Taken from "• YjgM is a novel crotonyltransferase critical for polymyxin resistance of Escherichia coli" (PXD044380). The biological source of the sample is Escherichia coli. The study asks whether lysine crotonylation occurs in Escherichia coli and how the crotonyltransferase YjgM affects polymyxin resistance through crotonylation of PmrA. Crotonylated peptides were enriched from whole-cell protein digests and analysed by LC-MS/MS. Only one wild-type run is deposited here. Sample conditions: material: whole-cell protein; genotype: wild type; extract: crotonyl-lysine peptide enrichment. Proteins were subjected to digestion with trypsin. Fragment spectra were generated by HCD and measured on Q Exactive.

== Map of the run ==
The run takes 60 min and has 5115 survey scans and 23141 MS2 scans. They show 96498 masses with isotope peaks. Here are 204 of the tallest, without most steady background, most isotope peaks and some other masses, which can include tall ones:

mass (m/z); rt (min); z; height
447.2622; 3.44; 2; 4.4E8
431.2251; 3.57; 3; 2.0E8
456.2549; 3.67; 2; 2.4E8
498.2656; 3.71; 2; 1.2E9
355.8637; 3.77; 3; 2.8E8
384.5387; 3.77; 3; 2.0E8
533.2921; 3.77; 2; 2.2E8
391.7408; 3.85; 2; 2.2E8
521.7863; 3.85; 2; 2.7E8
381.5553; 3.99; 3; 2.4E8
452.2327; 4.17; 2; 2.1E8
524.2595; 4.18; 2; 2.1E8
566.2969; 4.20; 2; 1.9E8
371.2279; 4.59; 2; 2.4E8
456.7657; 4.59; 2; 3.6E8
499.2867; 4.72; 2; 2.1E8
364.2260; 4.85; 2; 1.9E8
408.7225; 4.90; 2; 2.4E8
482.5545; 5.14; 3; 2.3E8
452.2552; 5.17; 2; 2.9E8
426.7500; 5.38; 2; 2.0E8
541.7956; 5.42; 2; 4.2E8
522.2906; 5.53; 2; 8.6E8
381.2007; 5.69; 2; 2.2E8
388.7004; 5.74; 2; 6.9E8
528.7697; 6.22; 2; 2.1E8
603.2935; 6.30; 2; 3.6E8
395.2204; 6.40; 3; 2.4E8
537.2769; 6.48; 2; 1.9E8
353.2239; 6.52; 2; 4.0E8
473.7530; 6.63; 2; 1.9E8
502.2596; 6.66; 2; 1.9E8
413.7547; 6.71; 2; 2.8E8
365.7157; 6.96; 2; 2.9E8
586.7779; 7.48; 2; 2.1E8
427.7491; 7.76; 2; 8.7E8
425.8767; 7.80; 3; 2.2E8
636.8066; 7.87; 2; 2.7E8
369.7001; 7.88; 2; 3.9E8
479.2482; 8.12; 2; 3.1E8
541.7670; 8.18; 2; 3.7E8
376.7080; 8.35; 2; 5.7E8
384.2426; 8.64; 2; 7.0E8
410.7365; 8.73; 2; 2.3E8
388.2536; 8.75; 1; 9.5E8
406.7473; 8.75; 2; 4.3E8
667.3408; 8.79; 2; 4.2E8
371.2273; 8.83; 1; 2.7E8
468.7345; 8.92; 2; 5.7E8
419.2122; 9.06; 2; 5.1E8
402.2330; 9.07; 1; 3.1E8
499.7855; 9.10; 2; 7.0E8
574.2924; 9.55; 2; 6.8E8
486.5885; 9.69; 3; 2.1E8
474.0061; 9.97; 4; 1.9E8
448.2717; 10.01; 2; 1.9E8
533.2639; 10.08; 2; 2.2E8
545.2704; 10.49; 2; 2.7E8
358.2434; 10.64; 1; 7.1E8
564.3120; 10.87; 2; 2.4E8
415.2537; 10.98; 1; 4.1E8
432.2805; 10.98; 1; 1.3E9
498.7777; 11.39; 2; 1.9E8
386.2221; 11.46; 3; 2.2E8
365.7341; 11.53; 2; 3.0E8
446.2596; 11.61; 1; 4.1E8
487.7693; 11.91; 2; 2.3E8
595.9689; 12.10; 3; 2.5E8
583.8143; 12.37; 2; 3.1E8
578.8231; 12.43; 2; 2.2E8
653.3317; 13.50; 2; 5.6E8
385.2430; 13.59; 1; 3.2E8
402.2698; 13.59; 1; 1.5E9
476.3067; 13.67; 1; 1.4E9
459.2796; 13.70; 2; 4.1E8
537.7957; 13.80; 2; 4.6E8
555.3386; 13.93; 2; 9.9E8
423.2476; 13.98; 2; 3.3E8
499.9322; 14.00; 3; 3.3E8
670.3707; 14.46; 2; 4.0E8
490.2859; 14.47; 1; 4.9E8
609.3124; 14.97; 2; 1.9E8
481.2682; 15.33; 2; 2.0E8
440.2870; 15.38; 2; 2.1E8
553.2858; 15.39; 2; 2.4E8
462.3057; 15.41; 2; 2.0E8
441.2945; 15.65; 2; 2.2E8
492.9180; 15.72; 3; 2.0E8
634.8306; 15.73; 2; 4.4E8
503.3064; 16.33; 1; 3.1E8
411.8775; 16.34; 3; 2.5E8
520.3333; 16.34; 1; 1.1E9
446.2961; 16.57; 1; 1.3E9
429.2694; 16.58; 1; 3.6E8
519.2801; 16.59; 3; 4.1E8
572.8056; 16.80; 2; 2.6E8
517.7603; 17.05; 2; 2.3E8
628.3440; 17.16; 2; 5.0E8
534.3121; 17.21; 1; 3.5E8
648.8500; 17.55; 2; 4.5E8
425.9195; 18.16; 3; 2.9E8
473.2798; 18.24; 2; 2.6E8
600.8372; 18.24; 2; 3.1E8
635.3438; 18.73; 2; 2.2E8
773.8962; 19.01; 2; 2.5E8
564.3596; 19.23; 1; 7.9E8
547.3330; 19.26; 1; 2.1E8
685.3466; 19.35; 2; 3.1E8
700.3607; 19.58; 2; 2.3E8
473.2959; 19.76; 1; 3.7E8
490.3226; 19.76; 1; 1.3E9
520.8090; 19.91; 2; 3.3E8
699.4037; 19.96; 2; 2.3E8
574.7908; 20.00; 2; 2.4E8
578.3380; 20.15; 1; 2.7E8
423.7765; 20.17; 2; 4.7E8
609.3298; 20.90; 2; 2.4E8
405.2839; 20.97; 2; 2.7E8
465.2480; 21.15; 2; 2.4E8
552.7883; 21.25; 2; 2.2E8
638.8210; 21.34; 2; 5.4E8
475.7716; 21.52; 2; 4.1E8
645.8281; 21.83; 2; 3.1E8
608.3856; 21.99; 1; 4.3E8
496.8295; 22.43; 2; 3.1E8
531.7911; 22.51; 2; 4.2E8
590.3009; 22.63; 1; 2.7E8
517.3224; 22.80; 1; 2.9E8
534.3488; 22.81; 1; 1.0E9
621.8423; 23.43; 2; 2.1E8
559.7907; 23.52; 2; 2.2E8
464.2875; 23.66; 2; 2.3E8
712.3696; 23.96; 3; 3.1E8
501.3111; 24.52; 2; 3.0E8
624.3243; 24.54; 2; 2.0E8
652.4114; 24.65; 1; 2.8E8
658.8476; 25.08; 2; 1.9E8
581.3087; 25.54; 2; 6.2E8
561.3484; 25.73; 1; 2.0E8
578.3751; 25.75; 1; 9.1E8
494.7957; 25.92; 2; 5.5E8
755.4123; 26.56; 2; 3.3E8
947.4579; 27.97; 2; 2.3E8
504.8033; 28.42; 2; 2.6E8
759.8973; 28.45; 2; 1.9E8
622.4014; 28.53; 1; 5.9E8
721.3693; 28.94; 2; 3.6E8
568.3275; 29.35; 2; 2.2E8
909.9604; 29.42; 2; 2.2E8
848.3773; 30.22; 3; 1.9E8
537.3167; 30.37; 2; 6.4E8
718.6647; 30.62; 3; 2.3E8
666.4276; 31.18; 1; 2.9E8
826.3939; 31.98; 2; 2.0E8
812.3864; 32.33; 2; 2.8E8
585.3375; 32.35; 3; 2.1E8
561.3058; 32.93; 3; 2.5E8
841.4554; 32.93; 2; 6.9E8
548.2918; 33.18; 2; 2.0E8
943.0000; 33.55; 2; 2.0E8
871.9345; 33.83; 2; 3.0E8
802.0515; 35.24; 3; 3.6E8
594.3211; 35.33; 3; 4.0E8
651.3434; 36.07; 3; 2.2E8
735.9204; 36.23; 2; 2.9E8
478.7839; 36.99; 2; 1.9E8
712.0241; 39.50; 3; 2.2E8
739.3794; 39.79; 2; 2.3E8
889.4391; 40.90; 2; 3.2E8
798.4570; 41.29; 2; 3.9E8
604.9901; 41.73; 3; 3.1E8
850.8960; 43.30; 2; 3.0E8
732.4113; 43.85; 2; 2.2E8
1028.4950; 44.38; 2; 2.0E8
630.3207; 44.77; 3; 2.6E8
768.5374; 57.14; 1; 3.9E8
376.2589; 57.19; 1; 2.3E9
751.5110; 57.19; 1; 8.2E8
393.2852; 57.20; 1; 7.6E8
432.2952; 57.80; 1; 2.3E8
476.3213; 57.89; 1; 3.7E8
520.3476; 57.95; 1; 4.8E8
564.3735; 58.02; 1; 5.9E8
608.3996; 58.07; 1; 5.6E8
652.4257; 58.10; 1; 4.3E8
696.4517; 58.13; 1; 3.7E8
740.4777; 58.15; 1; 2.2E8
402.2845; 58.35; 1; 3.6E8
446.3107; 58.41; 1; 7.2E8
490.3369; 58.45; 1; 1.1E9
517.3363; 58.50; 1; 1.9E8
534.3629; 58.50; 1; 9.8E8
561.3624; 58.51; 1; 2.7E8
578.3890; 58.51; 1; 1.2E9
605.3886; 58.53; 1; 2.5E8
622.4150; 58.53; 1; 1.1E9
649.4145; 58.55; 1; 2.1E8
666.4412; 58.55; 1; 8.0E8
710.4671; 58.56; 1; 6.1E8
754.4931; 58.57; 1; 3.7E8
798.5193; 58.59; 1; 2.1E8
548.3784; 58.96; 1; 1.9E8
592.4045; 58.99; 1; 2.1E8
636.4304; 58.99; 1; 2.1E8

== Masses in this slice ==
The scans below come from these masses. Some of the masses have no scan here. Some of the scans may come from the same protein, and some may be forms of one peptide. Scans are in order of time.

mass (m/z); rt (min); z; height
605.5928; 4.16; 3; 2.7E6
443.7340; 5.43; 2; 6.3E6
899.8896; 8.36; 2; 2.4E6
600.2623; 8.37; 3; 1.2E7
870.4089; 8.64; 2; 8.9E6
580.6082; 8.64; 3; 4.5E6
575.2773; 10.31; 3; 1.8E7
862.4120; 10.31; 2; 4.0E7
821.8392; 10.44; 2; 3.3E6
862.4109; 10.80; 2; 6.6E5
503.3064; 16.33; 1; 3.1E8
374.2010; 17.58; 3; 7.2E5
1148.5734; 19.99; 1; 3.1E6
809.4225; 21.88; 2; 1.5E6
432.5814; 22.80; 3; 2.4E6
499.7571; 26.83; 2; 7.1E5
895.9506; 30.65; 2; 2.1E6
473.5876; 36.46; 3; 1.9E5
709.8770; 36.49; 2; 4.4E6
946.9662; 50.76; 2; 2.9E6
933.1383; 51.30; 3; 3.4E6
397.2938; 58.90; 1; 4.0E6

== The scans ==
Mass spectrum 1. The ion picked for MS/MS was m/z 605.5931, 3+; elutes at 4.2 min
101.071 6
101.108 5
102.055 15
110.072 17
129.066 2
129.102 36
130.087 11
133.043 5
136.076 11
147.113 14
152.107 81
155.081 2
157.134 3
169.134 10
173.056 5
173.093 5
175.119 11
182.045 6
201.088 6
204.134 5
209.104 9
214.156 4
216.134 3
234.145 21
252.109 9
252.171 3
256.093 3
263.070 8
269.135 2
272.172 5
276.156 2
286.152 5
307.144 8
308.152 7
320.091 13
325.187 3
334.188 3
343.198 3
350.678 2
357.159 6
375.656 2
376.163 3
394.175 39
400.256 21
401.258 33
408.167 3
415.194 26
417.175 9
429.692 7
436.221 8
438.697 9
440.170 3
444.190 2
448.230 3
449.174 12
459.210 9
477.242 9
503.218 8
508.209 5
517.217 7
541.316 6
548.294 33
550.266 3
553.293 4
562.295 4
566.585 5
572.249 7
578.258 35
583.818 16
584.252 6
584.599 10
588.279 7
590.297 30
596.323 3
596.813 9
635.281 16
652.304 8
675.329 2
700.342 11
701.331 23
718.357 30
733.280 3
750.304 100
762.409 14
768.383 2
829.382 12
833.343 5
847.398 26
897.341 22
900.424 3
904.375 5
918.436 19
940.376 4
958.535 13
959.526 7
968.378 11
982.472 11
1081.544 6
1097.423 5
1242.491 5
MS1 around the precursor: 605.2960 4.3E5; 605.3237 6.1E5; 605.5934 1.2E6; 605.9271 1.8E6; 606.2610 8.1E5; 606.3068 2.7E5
Ranked matches:
* REEYGDM[Oxidation]AEQK[Crotonyl]C[Carbamidomethyl]SK	almost certain
Peak annotations: immonium Q 101.071, immonium K 101.108, immonium E 102.055, y1-H2O 129.102, y1-NH3 130.087, immonium C(cam) 133.043, immonium Y 136.076, y1 147.113, int GD 173.056, int AE-CO 173.093, int AE 201.088, y2-H2O 216.134, y2 234.145, int DM[Oxidation] 263.070, b2 286.152, int GDM[Oxidation] 320.091, int QK[Crotonyl] 325.187, y5-H2O²⁺ 350.678, int K[Crotonyl]C[Carbamidomethyl] 357.159, b6²⁺ 375.656, y3-H2O 376.163, y3 394.175, b3 415.194, b7-H2O²⁺ 440.170, int K[Crotonyl]C[Carbamidomethyl]S 444.190, b7²⁺ 449.174, a4 550.266, int QK[Crotonyl]C[Carbamidomethyl]S 572.249, b4 578.258, y4 590.297, b5 635.281, y5-H2O 700.342, y5-NH3 701.331, y5 718.357, b6-NH3 733.280, b6 750.304, y6-H2O 829.382, b7-CH4SO 833.343, y6 847.398, b7 897.341, y7-H2O 900.424, b8-CH4SO 904.375, y7 918.436, b8 968.378, b9 1097.423

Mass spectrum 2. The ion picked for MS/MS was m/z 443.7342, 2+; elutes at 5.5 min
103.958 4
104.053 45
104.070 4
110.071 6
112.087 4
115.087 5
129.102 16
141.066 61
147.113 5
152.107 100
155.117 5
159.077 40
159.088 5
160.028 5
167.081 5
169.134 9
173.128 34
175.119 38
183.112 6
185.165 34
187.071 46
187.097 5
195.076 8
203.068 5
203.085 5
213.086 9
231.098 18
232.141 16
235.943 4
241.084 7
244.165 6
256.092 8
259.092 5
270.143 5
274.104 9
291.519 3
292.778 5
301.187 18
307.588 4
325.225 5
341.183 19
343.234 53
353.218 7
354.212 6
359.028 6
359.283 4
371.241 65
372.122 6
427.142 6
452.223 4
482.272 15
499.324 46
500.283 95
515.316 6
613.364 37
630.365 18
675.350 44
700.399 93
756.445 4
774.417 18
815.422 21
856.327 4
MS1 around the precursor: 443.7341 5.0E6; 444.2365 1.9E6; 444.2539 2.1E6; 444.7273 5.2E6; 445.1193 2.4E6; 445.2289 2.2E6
Ranked matches:
* ADSLEK[Crotonyl]R	almost certain
Peak annotations: immonium R-NH3 112.087, a2 159.077, y1 175.119, b2 187.071, b3-H2O 256.092, b3 274.104, y2-NH3 354.212, y2 371.241, y3-H2O 482.272, y3 500.283, y4 613.364, y5 700.399, y6 815.422

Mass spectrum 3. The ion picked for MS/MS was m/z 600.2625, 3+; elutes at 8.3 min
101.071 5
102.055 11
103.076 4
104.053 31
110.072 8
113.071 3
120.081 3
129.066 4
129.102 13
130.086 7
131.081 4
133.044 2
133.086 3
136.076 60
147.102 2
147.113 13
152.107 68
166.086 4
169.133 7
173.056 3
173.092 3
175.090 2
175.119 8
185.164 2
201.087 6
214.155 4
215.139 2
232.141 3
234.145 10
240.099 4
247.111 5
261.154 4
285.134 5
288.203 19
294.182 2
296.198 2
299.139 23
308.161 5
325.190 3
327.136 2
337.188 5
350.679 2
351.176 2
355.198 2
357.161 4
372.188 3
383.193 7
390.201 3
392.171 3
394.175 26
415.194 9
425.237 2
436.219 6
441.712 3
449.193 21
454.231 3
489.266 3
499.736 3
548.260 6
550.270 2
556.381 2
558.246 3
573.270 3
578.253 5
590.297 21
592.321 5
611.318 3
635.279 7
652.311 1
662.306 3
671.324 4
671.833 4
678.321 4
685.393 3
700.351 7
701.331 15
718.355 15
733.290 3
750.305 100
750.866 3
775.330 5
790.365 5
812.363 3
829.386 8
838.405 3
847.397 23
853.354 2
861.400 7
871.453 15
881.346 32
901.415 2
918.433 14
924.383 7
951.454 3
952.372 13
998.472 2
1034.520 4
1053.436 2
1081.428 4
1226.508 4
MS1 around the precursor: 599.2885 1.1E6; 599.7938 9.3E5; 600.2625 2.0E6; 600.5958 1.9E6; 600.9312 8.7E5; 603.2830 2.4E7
Against scan 1, the neutral mass is about 15.99 Da lighter. Recurring here: that scan's b6, y1, y2, y3, y4, y5, y6 and y7. Moved by the same mass: scan 1's b7 to 881.346, b9 to 1081.428.
Ranked matches:
* REEYGDMAEQK[Crotonyl]C[Carbamidomethyl]SK	almost certain
Peak annotations: immonium Q 101.071, immonium E 102.055, immonium M 104.053, y1-H2O 129.102, y1-NH3 130.086, immonium C(cam) 133.044, immonium Y 136.076, y1 147.113, int GD 173.056, int AE-CO 173.092, int AE 201.087, y2 234.145, int QK[Crotonyl] 325.190, y5-H2O²⁺ 350.679, int K[Crotonyl]C[Carbamidomethyl] 357.161, y3 394.175, b3 415.194, int EQK[Crotonyl]-H2O 436.219, int EQK[Crotonyl] 454.231, y4-NH3 573.270, b4 578.253, y4 590.297, b5 635.279, y5-H2O 700.351, y5-NH3 701.331, y5 718.355, b6 750.305, y6-H2O 829.386, y6 847.397, a7 853.354, b7 881.346, y7-NH3 901.415, y7 918.433, a9 1053.436, b9 1081.428

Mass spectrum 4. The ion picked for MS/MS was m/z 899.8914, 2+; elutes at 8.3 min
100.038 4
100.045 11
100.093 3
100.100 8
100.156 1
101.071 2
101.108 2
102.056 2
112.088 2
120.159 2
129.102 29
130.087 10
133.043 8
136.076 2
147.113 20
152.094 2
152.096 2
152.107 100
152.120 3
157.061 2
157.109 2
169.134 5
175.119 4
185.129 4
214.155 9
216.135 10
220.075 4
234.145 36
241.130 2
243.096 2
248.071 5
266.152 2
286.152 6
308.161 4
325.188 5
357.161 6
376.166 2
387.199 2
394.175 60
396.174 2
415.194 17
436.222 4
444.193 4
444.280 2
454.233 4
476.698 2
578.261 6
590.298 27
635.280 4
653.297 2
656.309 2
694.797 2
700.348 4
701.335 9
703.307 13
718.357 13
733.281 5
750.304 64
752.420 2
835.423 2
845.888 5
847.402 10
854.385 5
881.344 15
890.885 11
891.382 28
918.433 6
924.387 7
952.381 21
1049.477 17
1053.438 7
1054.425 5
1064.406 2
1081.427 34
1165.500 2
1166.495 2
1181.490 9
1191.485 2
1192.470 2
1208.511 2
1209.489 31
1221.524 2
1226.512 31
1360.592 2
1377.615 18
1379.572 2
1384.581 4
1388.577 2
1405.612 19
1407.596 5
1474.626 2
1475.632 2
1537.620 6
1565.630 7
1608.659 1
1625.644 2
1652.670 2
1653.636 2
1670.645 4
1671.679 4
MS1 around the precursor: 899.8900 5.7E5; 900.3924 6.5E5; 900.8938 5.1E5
The same neutral mass as scan 3, in a different charge state and at about the same time. The peaks in common include that scan's b9, y1, y2, y3, y4, y5, y6 and y7.
Ranked matches:
* REEYGDMAEQK[Crotonyl]C[Carbamidomethyl]SK	almost certain
Peak annotations: immonium Q 101.071, immonium K 101.108, immonium E 102.056, immonium R-NH3 112.088, y1-H2O 129.102, y1-NH3 130.087, immonium C(cam) 133.043, immonium Y 136.076, y1 147.113, y2-H2O 216.135, int C[Carbamidomethyl]S-CO 220.075, y2 234.145, int C[Carbamidomethyl]S 248.071, b2 286.152, int QK[Crotonyl] 325.188, int K[Crotonyl]C[Carbamidomethyl] 357.161, y3-H2O 376.166, a3 387.199, y3 394.175, b3 415.194, int EQK[Crotonyl]-H2O 436.222, int K[Crotonyl]C[Carbamidomethyl]S 444.193, int EQK[Crotonyl] 454.233, b8²⁺ 476.698, b4 578.261, y4 590.298, b5 635.280, b11-NH3²⁺ 694.797, y5-H2O 700.348, y5-NH3 701.335, b11²⁺ 703.307, y5 718.357, b6-NH3 733.281, b6 750.304, y6 847.402, b7 881.344, parent-H2O²⁺ 890.885, parent-NH3²⁺ 891.382, y7 918.433, a8 924.387, b8 952.381, y8 1049.477, a9 1053.438, b9-NH3 1064.406, b9 1081.427, a10 1181.490, b10-H2O 1191.485, b10-NH3 1192.470, b10 1209.489, y10 1221.524, a11 1377.615, y11 1384.581, b11-NH3 1388.577, b11 1405.612, b12 1565.630, y13-NH3 1625.644, b13 1652.670

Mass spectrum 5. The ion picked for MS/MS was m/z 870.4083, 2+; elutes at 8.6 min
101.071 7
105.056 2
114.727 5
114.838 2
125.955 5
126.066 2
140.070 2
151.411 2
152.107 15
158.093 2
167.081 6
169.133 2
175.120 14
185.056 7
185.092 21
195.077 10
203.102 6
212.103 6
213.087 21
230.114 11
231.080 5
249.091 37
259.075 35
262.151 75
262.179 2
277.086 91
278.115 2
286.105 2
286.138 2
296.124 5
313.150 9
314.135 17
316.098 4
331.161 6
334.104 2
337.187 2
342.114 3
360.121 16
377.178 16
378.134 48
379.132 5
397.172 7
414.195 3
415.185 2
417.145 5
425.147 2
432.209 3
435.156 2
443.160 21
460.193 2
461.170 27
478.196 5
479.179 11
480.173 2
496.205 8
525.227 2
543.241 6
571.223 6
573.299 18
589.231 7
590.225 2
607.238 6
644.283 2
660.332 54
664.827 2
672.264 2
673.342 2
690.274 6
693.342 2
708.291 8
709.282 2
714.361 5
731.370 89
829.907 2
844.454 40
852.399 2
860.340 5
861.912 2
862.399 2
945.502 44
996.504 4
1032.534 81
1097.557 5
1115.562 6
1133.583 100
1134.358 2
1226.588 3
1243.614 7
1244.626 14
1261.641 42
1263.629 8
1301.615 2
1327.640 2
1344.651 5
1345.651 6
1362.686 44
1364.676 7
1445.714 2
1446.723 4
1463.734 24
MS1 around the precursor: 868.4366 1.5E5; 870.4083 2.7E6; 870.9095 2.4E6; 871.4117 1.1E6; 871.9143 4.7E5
Ranked matches:
* M[Oxidation]ETTQTSTIASK[Crotonyl]DSR	almost certain
Peak annotations: immonium Q 101.071, y1-NH3 158.093, y1 175.120, int TT-H2O 185.092, int TT 203.102, int TQ-H2O 212.103, b2-CH4SO 213.087, int TQ 230.114, a2 249.091, b2-H2O 259.075, y2 262.151, b2 277.086, int TTQ-H2O 313.150, b3-CH4SO 314.135, int TTQ 331.161, b3-H2O 360.121, y3 377.178, b3 378.134, b4-CH4SO 415.185, int TTQT 432.209, b4-H2O 461.170, b4 479.179, b5-CH4SO 543.241, y4 573.299, b5-H2O 589.231, b5 607.238, y5 660.332, b6-H2O 690.274, b6 708.291, y6 731.370, y7 844.454, y8 945.502, y9 1032.534, y10-H2O 1115.562, y10 1133.583, y11 1261.641, y12 1362.686, y13-H2O 1445.714, y13-H2O+i 1446.723, y13 1463.734

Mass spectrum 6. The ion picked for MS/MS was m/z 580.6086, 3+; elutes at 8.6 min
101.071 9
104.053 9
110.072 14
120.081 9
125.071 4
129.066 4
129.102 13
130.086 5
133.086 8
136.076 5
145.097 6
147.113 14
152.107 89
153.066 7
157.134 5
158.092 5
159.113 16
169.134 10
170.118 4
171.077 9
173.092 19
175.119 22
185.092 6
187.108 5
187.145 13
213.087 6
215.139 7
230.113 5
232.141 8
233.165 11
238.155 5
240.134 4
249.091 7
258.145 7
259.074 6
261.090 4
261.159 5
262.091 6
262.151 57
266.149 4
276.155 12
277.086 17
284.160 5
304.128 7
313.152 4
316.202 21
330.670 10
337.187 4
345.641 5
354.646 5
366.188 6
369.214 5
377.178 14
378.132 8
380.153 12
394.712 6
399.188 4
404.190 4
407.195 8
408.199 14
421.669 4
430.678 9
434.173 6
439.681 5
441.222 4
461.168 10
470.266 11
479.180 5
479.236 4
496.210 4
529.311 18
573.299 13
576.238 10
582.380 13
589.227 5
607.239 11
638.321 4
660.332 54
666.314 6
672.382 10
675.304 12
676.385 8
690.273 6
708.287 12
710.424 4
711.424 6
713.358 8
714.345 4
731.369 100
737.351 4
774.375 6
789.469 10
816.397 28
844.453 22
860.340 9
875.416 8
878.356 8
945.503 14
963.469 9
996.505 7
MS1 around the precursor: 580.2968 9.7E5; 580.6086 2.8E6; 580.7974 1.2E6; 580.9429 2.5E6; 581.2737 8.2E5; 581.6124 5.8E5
The same neutral mass as scan 5, at another charge and at about the same time. Shared peaks include that scan's y1, y2, y3, y4, y5, y6, y7 and y8.
Ranked matches:
* M[Oxidation]ETTQTSTIASK[Crotonyl]DSR	almost certain
Peak annotations: immonium Q 101.071, immonium M 104.053, y1-NH3 158.092, y1 175.119, b2-CH4SO 213.087, a2 249.091, b2-H2O 259.074, y2 262.151, b2 277.086, y5²⁺ 330.670, y6²⁺ 366.188, y3 377.178, b3 378.132, int SK[Crotonyl]D 399.188, b4-H2O 461.168, b4 479.180, y4 573.299, b5-H2O 589.227, b5 607.239, y5 660.332, b6-H2O 690.273, b6 708.287, y6-H2O 713.358, y6-NH3 714.345, y6 731.369, y7 844.453, b8-H2O 878.356, y8 945.503

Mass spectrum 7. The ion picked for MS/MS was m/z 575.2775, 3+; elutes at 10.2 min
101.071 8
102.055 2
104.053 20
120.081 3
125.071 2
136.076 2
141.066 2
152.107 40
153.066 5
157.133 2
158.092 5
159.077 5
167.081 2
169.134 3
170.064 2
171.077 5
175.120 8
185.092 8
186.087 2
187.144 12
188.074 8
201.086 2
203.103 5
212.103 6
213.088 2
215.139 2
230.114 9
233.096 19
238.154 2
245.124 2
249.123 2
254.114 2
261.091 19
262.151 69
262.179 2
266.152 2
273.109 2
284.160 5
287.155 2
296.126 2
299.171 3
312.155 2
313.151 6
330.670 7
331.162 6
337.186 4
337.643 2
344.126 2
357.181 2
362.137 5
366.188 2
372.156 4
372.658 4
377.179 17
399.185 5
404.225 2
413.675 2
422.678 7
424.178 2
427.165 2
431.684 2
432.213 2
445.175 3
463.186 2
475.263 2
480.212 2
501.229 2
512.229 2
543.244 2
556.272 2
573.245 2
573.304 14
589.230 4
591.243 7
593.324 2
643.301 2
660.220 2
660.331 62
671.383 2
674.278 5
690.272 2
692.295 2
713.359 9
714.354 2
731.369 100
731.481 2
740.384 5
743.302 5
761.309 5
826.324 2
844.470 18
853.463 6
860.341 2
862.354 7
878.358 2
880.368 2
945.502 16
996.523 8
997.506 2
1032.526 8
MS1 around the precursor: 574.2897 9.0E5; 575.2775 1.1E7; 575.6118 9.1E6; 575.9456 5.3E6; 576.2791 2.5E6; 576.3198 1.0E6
Relative to scan 5, the neutral mass is about 15.99 Da lighter. Recurring here: scan 5's y1, y2, y3, y4, y5, y6, y8 and y9. Shifted by that mass: that scan's b2 to 261.091, b3 to 362.137, b4 to 463.186, b5 to 591.243, b6 to 692.295.
Ranked matches:
* METTQTSTIASK[Crotonyl]DSR	almost certain
Peak annotations: immonium Q 101.071, immonium E 102.055, immonium M 104.053, int AS-H2O 141.066, y1-NH3 158.092, int AS 159.077, y1 175.120, int TT-H2O 185.092, int TI-CO 187.144, int TT 203.103, int TQ-H2O 212.103, int TI 215.139, int TQ 230.114, a2 233.096, y2-NH3 245.124, b2 261.091, y2 262.151, int SK[Crotonyl]-H2O 266.152, int SK[Crotonyl] 284.160, y4²⁺ 287.155, int K[Crotonyl]D 312.155, int TTQ-H2O 313.151, y5²⁺ 330.670, int TTQ 331.162, b3-H2O 344.126, y6-H2O²⁺ 357.181, b3 362.137, y6²⁺ 366.188, y3 377.179, int SK[Crotonyl]D 399.185, b4-H2O 445.175, b4 463.186, y4-NH3 556.272, y4 573.304, b5 591.243, y5-NH3 643.301, y5 660.331, b6-H2O 674.278, b6 692.295, y6-H2O 713.359, y6 731.369, b7-H2O 761.309, b8-H2O 862.354, b8 880.368, y8 945.502, y9 1032.526

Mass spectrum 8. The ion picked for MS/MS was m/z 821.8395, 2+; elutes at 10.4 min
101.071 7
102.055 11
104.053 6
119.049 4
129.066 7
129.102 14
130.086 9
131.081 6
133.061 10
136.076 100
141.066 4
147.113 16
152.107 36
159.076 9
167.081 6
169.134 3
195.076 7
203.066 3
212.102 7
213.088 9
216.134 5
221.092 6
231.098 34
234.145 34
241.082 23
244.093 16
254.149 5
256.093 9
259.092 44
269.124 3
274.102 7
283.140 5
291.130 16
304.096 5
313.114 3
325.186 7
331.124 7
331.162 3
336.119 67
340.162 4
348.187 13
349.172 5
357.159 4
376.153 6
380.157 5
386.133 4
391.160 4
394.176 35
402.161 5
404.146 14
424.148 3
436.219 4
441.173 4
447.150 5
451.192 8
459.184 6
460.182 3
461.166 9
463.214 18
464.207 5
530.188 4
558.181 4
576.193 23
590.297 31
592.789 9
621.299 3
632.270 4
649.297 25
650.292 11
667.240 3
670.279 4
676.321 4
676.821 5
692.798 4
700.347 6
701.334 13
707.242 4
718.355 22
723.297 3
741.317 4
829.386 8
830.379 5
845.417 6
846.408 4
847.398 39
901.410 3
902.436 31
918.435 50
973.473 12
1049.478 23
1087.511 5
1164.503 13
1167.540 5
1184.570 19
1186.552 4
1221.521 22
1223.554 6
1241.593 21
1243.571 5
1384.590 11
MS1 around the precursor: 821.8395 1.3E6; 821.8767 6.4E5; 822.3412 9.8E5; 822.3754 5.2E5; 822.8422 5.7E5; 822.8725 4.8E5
Compared with scan 3, this peptide measures about 156.10 Da lighter. The peaks in common include that scan's y1, y2, y3, y4, y5, y6 and y7. Moved by the same mass: scan 3's b3 to 259.092 (b2 here).
Ranked matches:
* EEYGDMAEQK[Crotonyl]C[Carbamidomethyl]SK	almost certain
Peak annotations: immonium Q 101.071, a1 102.055, immonium M 104.053, y1-H2O 129.102, y1-NH3 130.086, immonium Y 136.076, y1 147.113, y2-H2O 216.134, int YG 221.092, a2 231.098, y2 234.145, b2-H2O 241.082, b2 259.092, int GDM 304.096, int QK[Crotonyl] 325.186, int YGD 336.119, int K[Crotonyl]C[Carbamidomethyl] 357.159, y3 394.176, b3-H2O 404.146, b4-H2O 461.166, b5-H2O 576.193, y4 590.297, y11²⁺ 692.798, y5-H2O 700.347, y5-NH3 701.334, y5 718.355, y6-H2O 829.386, y6-NH3 830.379, y6 847.398, y7-NH3 901.410, y7 918.435, y8 1049.478, y9 1164.503, y10 1221.521, y11 1384.590

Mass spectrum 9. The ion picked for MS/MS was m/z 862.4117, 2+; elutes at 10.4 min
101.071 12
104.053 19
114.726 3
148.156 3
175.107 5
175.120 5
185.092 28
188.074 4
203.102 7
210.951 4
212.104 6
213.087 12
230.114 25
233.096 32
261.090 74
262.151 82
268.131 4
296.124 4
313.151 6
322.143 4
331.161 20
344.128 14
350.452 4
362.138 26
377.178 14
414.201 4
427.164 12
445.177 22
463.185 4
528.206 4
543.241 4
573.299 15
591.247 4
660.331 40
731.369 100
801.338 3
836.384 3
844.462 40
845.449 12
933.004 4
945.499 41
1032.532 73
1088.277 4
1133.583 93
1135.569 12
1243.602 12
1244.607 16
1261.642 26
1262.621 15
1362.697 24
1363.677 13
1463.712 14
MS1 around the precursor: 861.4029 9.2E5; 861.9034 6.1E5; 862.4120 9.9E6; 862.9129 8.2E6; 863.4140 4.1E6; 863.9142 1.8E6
Same neutral mass as scan 7, in a different charge state and at about the same time. Shared peaks include that scan's y1, y2, y3, y4, y5, y6, y8 and y9.
Ranked matches:
* METTQTSTIASK[Crotonyl]DSR	almost certain
Peak annotations: immonium Q 101.071, immonium M 104.053, int TT-CO 175.107, y1 175.120, int TT-H2O 185.092, int TT 203.102, int TQ-H2O 212.104, int TQ 230.114, a2 233.096, b2 261.090, y2 262.151, int TTQ-H2O 313.151, int TTQ 331.161, b3-H2O 344.128, b3 362.138, y3 377.178, b4-H2O 445.177, b4 463.185, y4 573.299, b5 591.247, y5 660.331, y6 731.369, y7 844.462, y8 945.499, y9 1032.532, y10 1133.583, y11-NH3 1244.607, y11 1261.642, y12 1362.697

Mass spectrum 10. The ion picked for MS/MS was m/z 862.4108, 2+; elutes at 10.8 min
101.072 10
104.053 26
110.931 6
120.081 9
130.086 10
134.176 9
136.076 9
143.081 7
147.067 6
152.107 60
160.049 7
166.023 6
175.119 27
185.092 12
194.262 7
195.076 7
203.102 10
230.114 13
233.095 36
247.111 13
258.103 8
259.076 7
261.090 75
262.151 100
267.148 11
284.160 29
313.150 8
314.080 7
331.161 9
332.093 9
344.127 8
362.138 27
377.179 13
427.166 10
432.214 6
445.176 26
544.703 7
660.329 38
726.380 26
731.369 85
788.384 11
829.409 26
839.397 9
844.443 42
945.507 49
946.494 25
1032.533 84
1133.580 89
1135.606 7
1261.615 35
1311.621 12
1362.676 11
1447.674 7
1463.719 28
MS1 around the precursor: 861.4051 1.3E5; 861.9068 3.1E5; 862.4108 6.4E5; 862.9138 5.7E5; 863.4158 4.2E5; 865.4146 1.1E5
Same precursor as scan 9 and at about the same time. The peaks in common include scan 9's y2, y3, y5, y6, y8, y9, y10 and y12.
Ranked matches:
* METTQTSTIASK[Crotonyl]DSR	almost certain
Peak annotations: immonium Q 101.072, immonium M 104.053, y1 175.119, int TT-H2O 185.092, int TT 203.102, int TQ 230.114, a2 233.095, b2 261.090, y2 262.151, int SK[Crotonyl] 284.160, int TTQ-H2O 313.150, int TTQ 331.161, b3-H2O 344.127, b3 362.138, y3 377.179, b4-H2O 445.176, y5 660.329, y6 731.369, y14-NH3²⁺ 788.384, y8 945.507, y9 1032.533, y10 1133.580, y12 1362.676, y13 1463.719

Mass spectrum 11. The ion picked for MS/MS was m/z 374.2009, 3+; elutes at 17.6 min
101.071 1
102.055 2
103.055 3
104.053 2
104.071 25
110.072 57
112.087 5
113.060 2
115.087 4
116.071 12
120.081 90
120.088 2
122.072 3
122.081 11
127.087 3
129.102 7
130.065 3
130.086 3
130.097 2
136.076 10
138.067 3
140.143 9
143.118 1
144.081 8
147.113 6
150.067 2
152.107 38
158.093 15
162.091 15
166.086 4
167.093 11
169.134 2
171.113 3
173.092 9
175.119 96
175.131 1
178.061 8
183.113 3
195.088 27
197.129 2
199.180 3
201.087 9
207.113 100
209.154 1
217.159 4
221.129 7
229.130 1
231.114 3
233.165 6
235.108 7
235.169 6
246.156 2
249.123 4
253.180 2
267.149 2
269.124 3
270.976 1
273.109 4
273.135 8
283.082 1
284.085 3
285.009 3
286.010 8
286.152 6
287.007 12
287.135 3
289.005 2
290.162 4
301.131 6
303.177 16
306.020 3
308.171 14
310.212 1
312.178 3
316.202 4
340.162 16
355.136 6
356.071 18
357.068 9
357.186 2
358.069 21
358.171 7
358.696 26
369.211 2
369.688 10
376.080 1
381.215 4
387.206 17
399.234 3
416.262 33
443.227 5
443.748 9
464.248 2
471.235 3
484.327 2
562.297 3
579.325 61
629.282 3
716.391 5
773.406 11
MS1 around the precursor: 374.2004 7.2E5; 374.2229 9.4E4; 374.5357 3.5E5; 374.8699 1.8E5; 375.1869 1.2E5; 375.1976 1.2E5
Ranked matches:
* SFLGHYLGAR	almost certain
Peak annotations: immonium H 110.072, immonium R-NH3 112.087, immonium F 120.081, immonium Y 136.076, int LG-CO 143.118, y1-NH3 158.093, int GH-CO 167.093, int LG 171.113, y1 175.119, int GH 195.088, a2 207.113, y2-NH3 229.130, b2 235.108, y2 246.156, int HY-CO 273.135, y3-NH3 286.152, int HY 301.131, y3 303.177, int LGH 308.171, y6²⁺ 358.696, y7²⁺ 387.206, y4-NH3 399.234, y4 416.262, y8²⁺ 443.748, int LGHY 471.235, y5-NH3 562.297, y5 579.325, y6 716.391, y7 773.406

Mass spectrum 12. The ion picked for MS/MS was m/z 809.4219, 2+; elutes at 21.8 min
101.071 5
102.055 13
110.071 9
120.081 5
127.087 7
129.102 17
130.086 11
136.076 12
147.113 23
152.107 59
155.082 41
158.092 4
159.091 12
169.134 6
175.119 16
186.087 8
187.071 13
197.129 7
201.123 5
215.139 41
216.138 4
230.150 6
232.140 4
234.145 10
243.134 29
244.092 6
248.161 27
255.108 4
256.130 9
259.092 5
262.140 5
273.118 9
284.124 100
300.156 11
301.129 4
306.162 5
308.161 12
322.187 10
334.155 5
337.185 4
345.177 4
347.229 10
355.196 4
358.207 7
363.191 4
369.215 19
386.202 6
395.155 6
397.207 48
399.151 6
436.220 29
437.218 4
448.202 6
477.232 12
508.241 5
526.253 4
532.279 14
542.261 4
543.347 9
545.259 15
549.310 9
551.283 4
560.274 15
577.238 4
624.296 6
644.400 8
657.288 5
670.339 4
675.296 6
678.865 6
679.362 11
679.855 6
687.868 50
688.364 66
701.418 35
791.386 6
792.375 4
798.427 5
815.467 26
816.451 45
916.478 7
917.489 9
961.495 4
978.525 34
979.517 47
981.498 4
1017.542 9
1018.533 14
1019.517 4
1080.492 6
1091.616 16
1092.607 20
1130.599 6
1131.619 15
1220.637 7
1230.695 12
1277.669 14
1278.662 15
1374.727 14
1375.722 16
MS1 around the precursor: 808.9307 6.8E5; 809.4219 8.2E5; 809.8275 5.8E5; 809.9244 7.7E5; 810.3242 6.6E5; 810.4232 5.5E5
Ranked matches: not identified

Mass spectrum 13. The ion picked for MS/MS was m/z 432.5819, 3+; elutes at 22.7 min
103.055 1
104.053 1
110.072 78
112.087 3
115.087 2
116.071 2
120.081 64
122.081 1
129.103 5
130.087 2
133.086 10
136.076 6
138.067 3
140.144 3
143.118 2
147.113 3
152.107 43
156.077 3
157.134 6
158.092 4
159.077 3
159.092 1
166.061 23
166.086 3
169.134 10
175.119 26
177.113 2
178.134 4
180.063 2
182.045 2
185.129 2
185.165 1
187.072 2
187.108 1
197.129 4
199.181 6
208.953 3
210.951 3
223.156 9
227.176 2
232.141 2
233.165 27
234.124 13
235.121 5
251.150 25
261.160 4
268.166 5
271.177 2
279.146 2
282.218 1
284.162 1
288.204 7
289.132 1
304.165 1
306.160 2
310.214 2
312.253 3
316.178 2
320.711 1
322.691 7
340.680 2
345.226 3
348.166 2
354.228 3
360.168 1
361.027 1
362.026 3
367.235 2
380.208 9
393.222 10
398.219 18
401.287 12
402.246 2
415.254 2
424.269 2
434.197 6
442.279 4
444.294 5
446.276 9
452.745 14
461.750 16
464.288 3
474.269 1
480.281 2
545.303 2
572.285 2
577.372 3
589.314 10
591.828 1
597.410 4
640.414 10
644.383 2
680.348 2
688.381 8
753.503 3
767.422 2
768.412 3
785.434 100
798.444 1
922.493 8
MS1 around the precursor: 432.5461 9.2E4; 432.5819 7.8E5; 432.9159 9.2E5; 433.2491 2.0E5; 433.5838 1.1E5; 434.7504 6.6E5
Ranked matches:
* LFIHPVK[Crotonyl]SMR	almost certain
Peak annotations: immonium M 104.053, immonium H 110.072, immonium R-NH3 112.087, immonium F 120.081, y1-NH3 158.092, int PV-CO 169.134, y1 175.119, int PV 197.129, int IH-CO 223.156, a2 233.165, int HP 235.121, int IH 251.150, b2 261.160, int K[Crotonyl]S 284.162, y2-NH3 289.132, y2 306.160, y6²⁺ 393.222, int FIH 398.219, y7-H2O²⁺ 452.745, y7²⁺ 461.750, int PVK[Crotonyl]S 480.281, y4-NH3 572.285, y4 589.314, y9²⁺ 591.828, y5 688.381, y6-H2O 767.422, y6-NH3 768.412, y6 785.434, y7 922.493

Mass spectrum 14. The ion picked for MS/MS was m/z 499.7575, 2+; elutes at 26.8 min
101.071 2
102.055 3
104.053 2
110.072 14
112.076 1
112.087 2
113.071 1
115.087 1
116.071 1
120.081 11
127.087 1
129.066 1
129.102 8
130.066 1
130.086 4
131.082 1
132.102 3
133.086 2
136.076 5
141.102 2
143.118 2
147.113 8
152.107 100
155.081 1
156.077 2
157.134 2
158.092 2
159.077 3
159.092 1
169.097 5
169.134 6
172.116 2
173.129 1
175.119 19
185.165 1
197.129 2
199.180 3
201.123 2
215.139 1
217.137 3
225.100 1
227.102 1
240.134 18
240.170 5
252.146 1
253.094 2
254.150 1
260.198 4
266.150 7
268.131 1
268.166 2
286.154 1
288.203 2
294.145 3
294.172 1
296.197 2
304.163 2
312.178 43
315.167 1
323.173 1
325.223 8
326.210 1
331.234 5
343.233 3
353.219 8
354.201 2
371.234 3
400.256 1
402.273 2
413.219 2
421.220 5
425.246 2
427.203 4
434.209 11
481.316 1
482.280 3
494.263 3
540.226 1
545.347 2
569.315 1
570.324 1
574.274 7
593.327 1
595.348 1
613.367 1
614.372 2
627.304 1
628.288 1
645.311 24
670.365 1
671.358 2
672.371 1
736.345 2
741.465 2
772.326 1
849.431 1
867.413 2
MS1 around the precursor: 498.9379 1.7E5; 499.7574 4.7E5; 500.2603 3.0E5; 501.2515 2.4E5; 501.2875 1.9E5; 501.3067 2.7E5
Ranked matches: not identified

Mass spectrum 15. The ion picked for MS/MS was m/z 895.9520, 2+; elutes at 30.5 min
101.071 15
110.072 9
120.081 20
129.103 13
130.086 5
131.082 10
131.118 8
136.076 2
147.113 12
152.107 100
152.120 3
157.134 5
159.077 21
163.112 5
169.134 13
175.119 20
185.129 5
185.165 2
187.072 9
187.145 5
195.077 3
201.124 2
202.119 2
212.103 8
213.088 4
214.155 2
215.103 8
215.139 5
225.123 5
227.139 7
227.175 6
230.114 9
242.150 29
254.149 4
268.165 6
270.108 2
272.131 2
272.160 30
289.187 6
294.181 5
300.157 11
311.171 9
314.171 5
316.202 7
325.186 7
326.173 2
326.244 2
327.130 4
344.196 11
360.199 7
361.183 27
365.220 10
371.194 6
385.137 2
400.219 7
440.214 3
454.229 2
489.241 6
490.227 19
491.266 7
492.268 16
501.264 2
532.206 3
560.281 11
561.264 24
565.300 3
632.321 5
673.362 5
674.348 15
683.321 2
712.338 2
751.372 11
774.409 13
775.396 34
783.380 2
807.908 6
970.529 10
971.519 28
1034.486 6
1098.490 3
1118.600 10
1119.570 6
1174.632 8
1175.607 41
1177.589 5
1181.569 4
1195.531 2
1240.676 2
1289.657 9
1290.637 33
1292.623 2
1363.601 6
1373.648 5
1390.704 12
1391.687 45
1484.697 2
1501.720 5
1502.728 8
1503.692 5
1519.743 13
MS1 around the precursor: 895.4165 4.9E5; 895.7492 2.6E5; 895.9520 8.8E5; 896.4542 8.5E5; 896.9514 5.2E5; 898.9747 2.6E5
Ranked matches: none found

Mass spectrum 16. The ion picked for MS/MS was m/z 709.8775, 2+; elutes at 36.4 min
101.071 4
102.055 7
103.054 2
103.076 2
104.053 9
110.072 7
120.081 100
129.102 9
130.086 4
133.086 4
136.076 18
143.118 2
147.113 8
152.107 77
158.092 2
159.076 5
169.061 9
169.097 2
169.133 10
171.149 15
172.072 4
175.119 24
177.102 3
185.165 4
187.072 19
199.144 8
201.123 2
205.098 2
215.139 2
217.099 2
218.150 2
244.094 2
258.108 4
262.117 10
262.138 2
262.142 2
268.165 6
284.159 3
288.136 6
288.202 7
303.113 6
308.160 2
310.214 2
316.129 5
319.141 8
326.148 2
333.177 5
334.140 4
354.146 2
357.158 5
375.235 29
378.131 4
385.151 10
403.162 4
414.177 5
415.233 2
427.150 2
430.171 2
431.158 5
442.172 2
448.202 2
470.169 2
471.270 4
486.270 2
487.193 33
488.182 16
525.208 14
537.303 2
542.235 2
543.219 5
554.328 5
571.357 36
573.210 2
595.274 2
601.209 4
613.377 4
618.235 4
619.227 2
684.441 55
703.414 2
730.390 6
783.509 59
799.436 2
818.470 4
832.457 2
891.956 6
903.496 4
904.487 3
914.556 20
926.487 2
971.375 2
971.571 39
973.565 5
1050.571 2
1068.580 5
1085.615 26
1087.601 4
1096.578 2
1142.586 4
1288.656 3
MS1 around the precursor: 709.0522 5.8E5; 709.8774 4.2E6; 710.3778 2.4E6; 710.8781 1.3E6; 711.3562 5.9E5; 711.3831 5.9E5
Ranked matches:
* EGFNGMVIK[Crotonyl]SLR	almost certain
Peak annotations: a1 102.055, immonium M 104.053, immonium F 120.081, y1-NH3 158.092, a2 159.076, b2-H2O 169.061, int NG 172.072, y1 175.119, int GF-CO 177.102, b2 187.072, int SL 201.123, int GF 205.098, int FN 262.117, int K[Crotonyl]S 284.159, int GMV 288.136, y2 288.202, int NGM 303.113, int IK[Crotonyl] 310.214, b3-H2O 316.129, int GFN 319.141, b3 334.140, y3 375.235, b4-H2O 430.171, b4-NH3 431.158, b5-H2O 487.193, b5-NH3 488.182, y4-NH3 554.328, y4 571.357, b6-H2O 618.235, y5 684.441, y6 783.509, y7 914.556, y8 971.571, y9-NH3 1068.580, y9 1085.615

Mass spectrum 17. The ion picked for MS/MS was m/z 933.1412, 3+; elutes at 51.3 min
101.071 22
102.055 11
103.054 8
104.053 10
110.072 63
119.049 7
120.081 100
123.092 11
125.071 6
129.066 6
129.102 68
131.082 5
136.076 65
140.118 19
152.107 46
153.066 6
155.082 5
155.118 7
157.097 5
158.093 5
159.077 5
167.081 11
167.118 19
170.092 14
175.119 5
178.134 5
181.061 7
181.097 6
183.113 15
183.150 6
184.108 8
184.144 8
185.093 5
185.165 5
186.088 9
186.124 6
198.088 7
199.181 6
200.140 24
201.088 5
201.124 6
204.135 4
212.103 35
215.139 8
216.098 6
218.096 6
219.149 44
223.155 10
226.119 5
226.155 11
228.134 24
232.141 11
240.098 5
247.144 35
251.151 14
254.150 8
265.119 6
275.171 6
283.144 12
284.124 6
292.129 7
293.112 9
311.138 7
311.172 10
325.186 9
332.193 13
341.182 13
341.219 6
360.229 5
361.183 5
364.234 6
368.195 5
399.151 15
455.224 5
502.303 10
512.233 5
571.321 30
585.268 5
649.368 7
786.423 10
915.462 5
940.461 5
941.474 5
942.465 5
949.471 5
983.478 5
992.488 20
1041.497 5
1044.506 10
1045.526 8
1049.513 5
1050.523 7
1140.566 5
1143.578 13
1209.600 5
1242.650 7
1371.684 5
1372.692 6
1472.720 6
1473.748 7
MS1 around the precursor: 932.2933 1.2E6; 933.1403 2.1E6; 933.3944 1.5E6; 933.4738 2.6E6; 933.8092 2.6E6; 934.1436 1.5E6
Ranked matches:
* FVLSGK[Crotonyl]NPGEDITEVVEEHFGIGAGK	almost certain
Peak annotations: immonium E 102.055, immonium H 110.072, immonium F 120.081, y1-H2O 129.102, int GAG 186.088, y2-H2O 186.124, y2 204.135, a2 219.149, int GIG 228.134, b2 247.144, y3 275.171, int PGE 284.124, y7²⁺ 325.186, y4 332.193, int SGK[Crotonyl] 341.182, b3 360.229, int GK[Crotonyl]N 368.195, int PGED 399.151, int SGK[Crotonyl]N 455.224, y6 502.303, int PGEDI 512.233, y7 649.368, y8 786.423, y9 915.462, y19-H2O²⁺ 983.478, y19²⁺ 992.488, y10 1044.506, y20²⁺ 1049.513, y11 1143.578, y12 1242.650, y13 1371.684, y13+i 1372.692, y14 1472.720

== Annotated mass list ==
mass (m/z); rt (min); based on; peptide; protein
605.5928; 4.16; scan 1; REEYGDM[Oxidation]AEQK[Crotonyl]C[Carbamidomethyl]SK; sdaC
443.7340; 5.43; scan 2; ADSLEK[Crotonyl]R; yciI
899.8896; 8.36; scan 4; REEYGDMAEQK[Crotonyl]C[Carbamidomethyl]SK; sdaC
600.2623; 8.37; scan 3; REEYGDMAEQK[Crotonyl]C[Carbamidomethyl]SK; sdaC
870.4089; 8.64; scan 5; M[Oxidation]ETTQTSTIASK[Crotonyl]DSR; sdaC
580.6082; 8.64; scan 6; M[Oxidation]ETTQTSTIASK[Crotonyl]DSR; sdaC
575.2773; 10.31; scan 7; METTQTSTIASK[Crotonyl]DSR; sdaC
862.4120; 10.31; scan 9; METTQTSTIASK[Crotonyl]DSR; sdaC
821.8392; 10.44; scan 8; EEYGDMAEQK[Crotonyl]C[Carbamidomethyl]SK; sdaC
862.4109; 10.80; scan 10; METTQTSTIASK[Crotonyl]DSR; sdaC
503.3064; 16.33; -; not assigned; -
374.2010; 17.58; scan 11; SFLGHYLGAR; sdaC
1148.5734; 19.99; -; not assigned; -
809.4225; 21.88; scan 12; not assigned; -
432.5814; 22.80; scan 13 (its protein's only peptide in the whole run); LFIHPVK[Crotonyl]SMR; ycbX (rests on one peptide)
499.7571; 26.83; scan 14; not assigned; -
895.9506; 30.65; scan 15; not assigned; -
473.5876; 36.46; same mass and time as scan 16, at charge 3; EGFNGMVIK[Crotonyl]SLR; sdaC
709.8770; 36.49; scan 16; EGFNGMVIK[Crotonyl]SLR; sdaC
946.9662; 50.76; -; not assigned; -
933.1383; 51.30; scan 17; FVLSGK[Crotonyl]NPGEDITEVVEEHFGIGAGK; sdaC
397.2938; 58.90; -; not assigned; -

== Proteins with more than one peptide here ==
- Scans 1, 3, 4, 5, 6, 7, 8, 9, 10, 11, 16 and 17: 6 peptides of Serine transporter SdaC (sdaC, P0AAD7). These scans cover residues 1-15, 74-99, 236-249 and 316-337 of its 429 residues.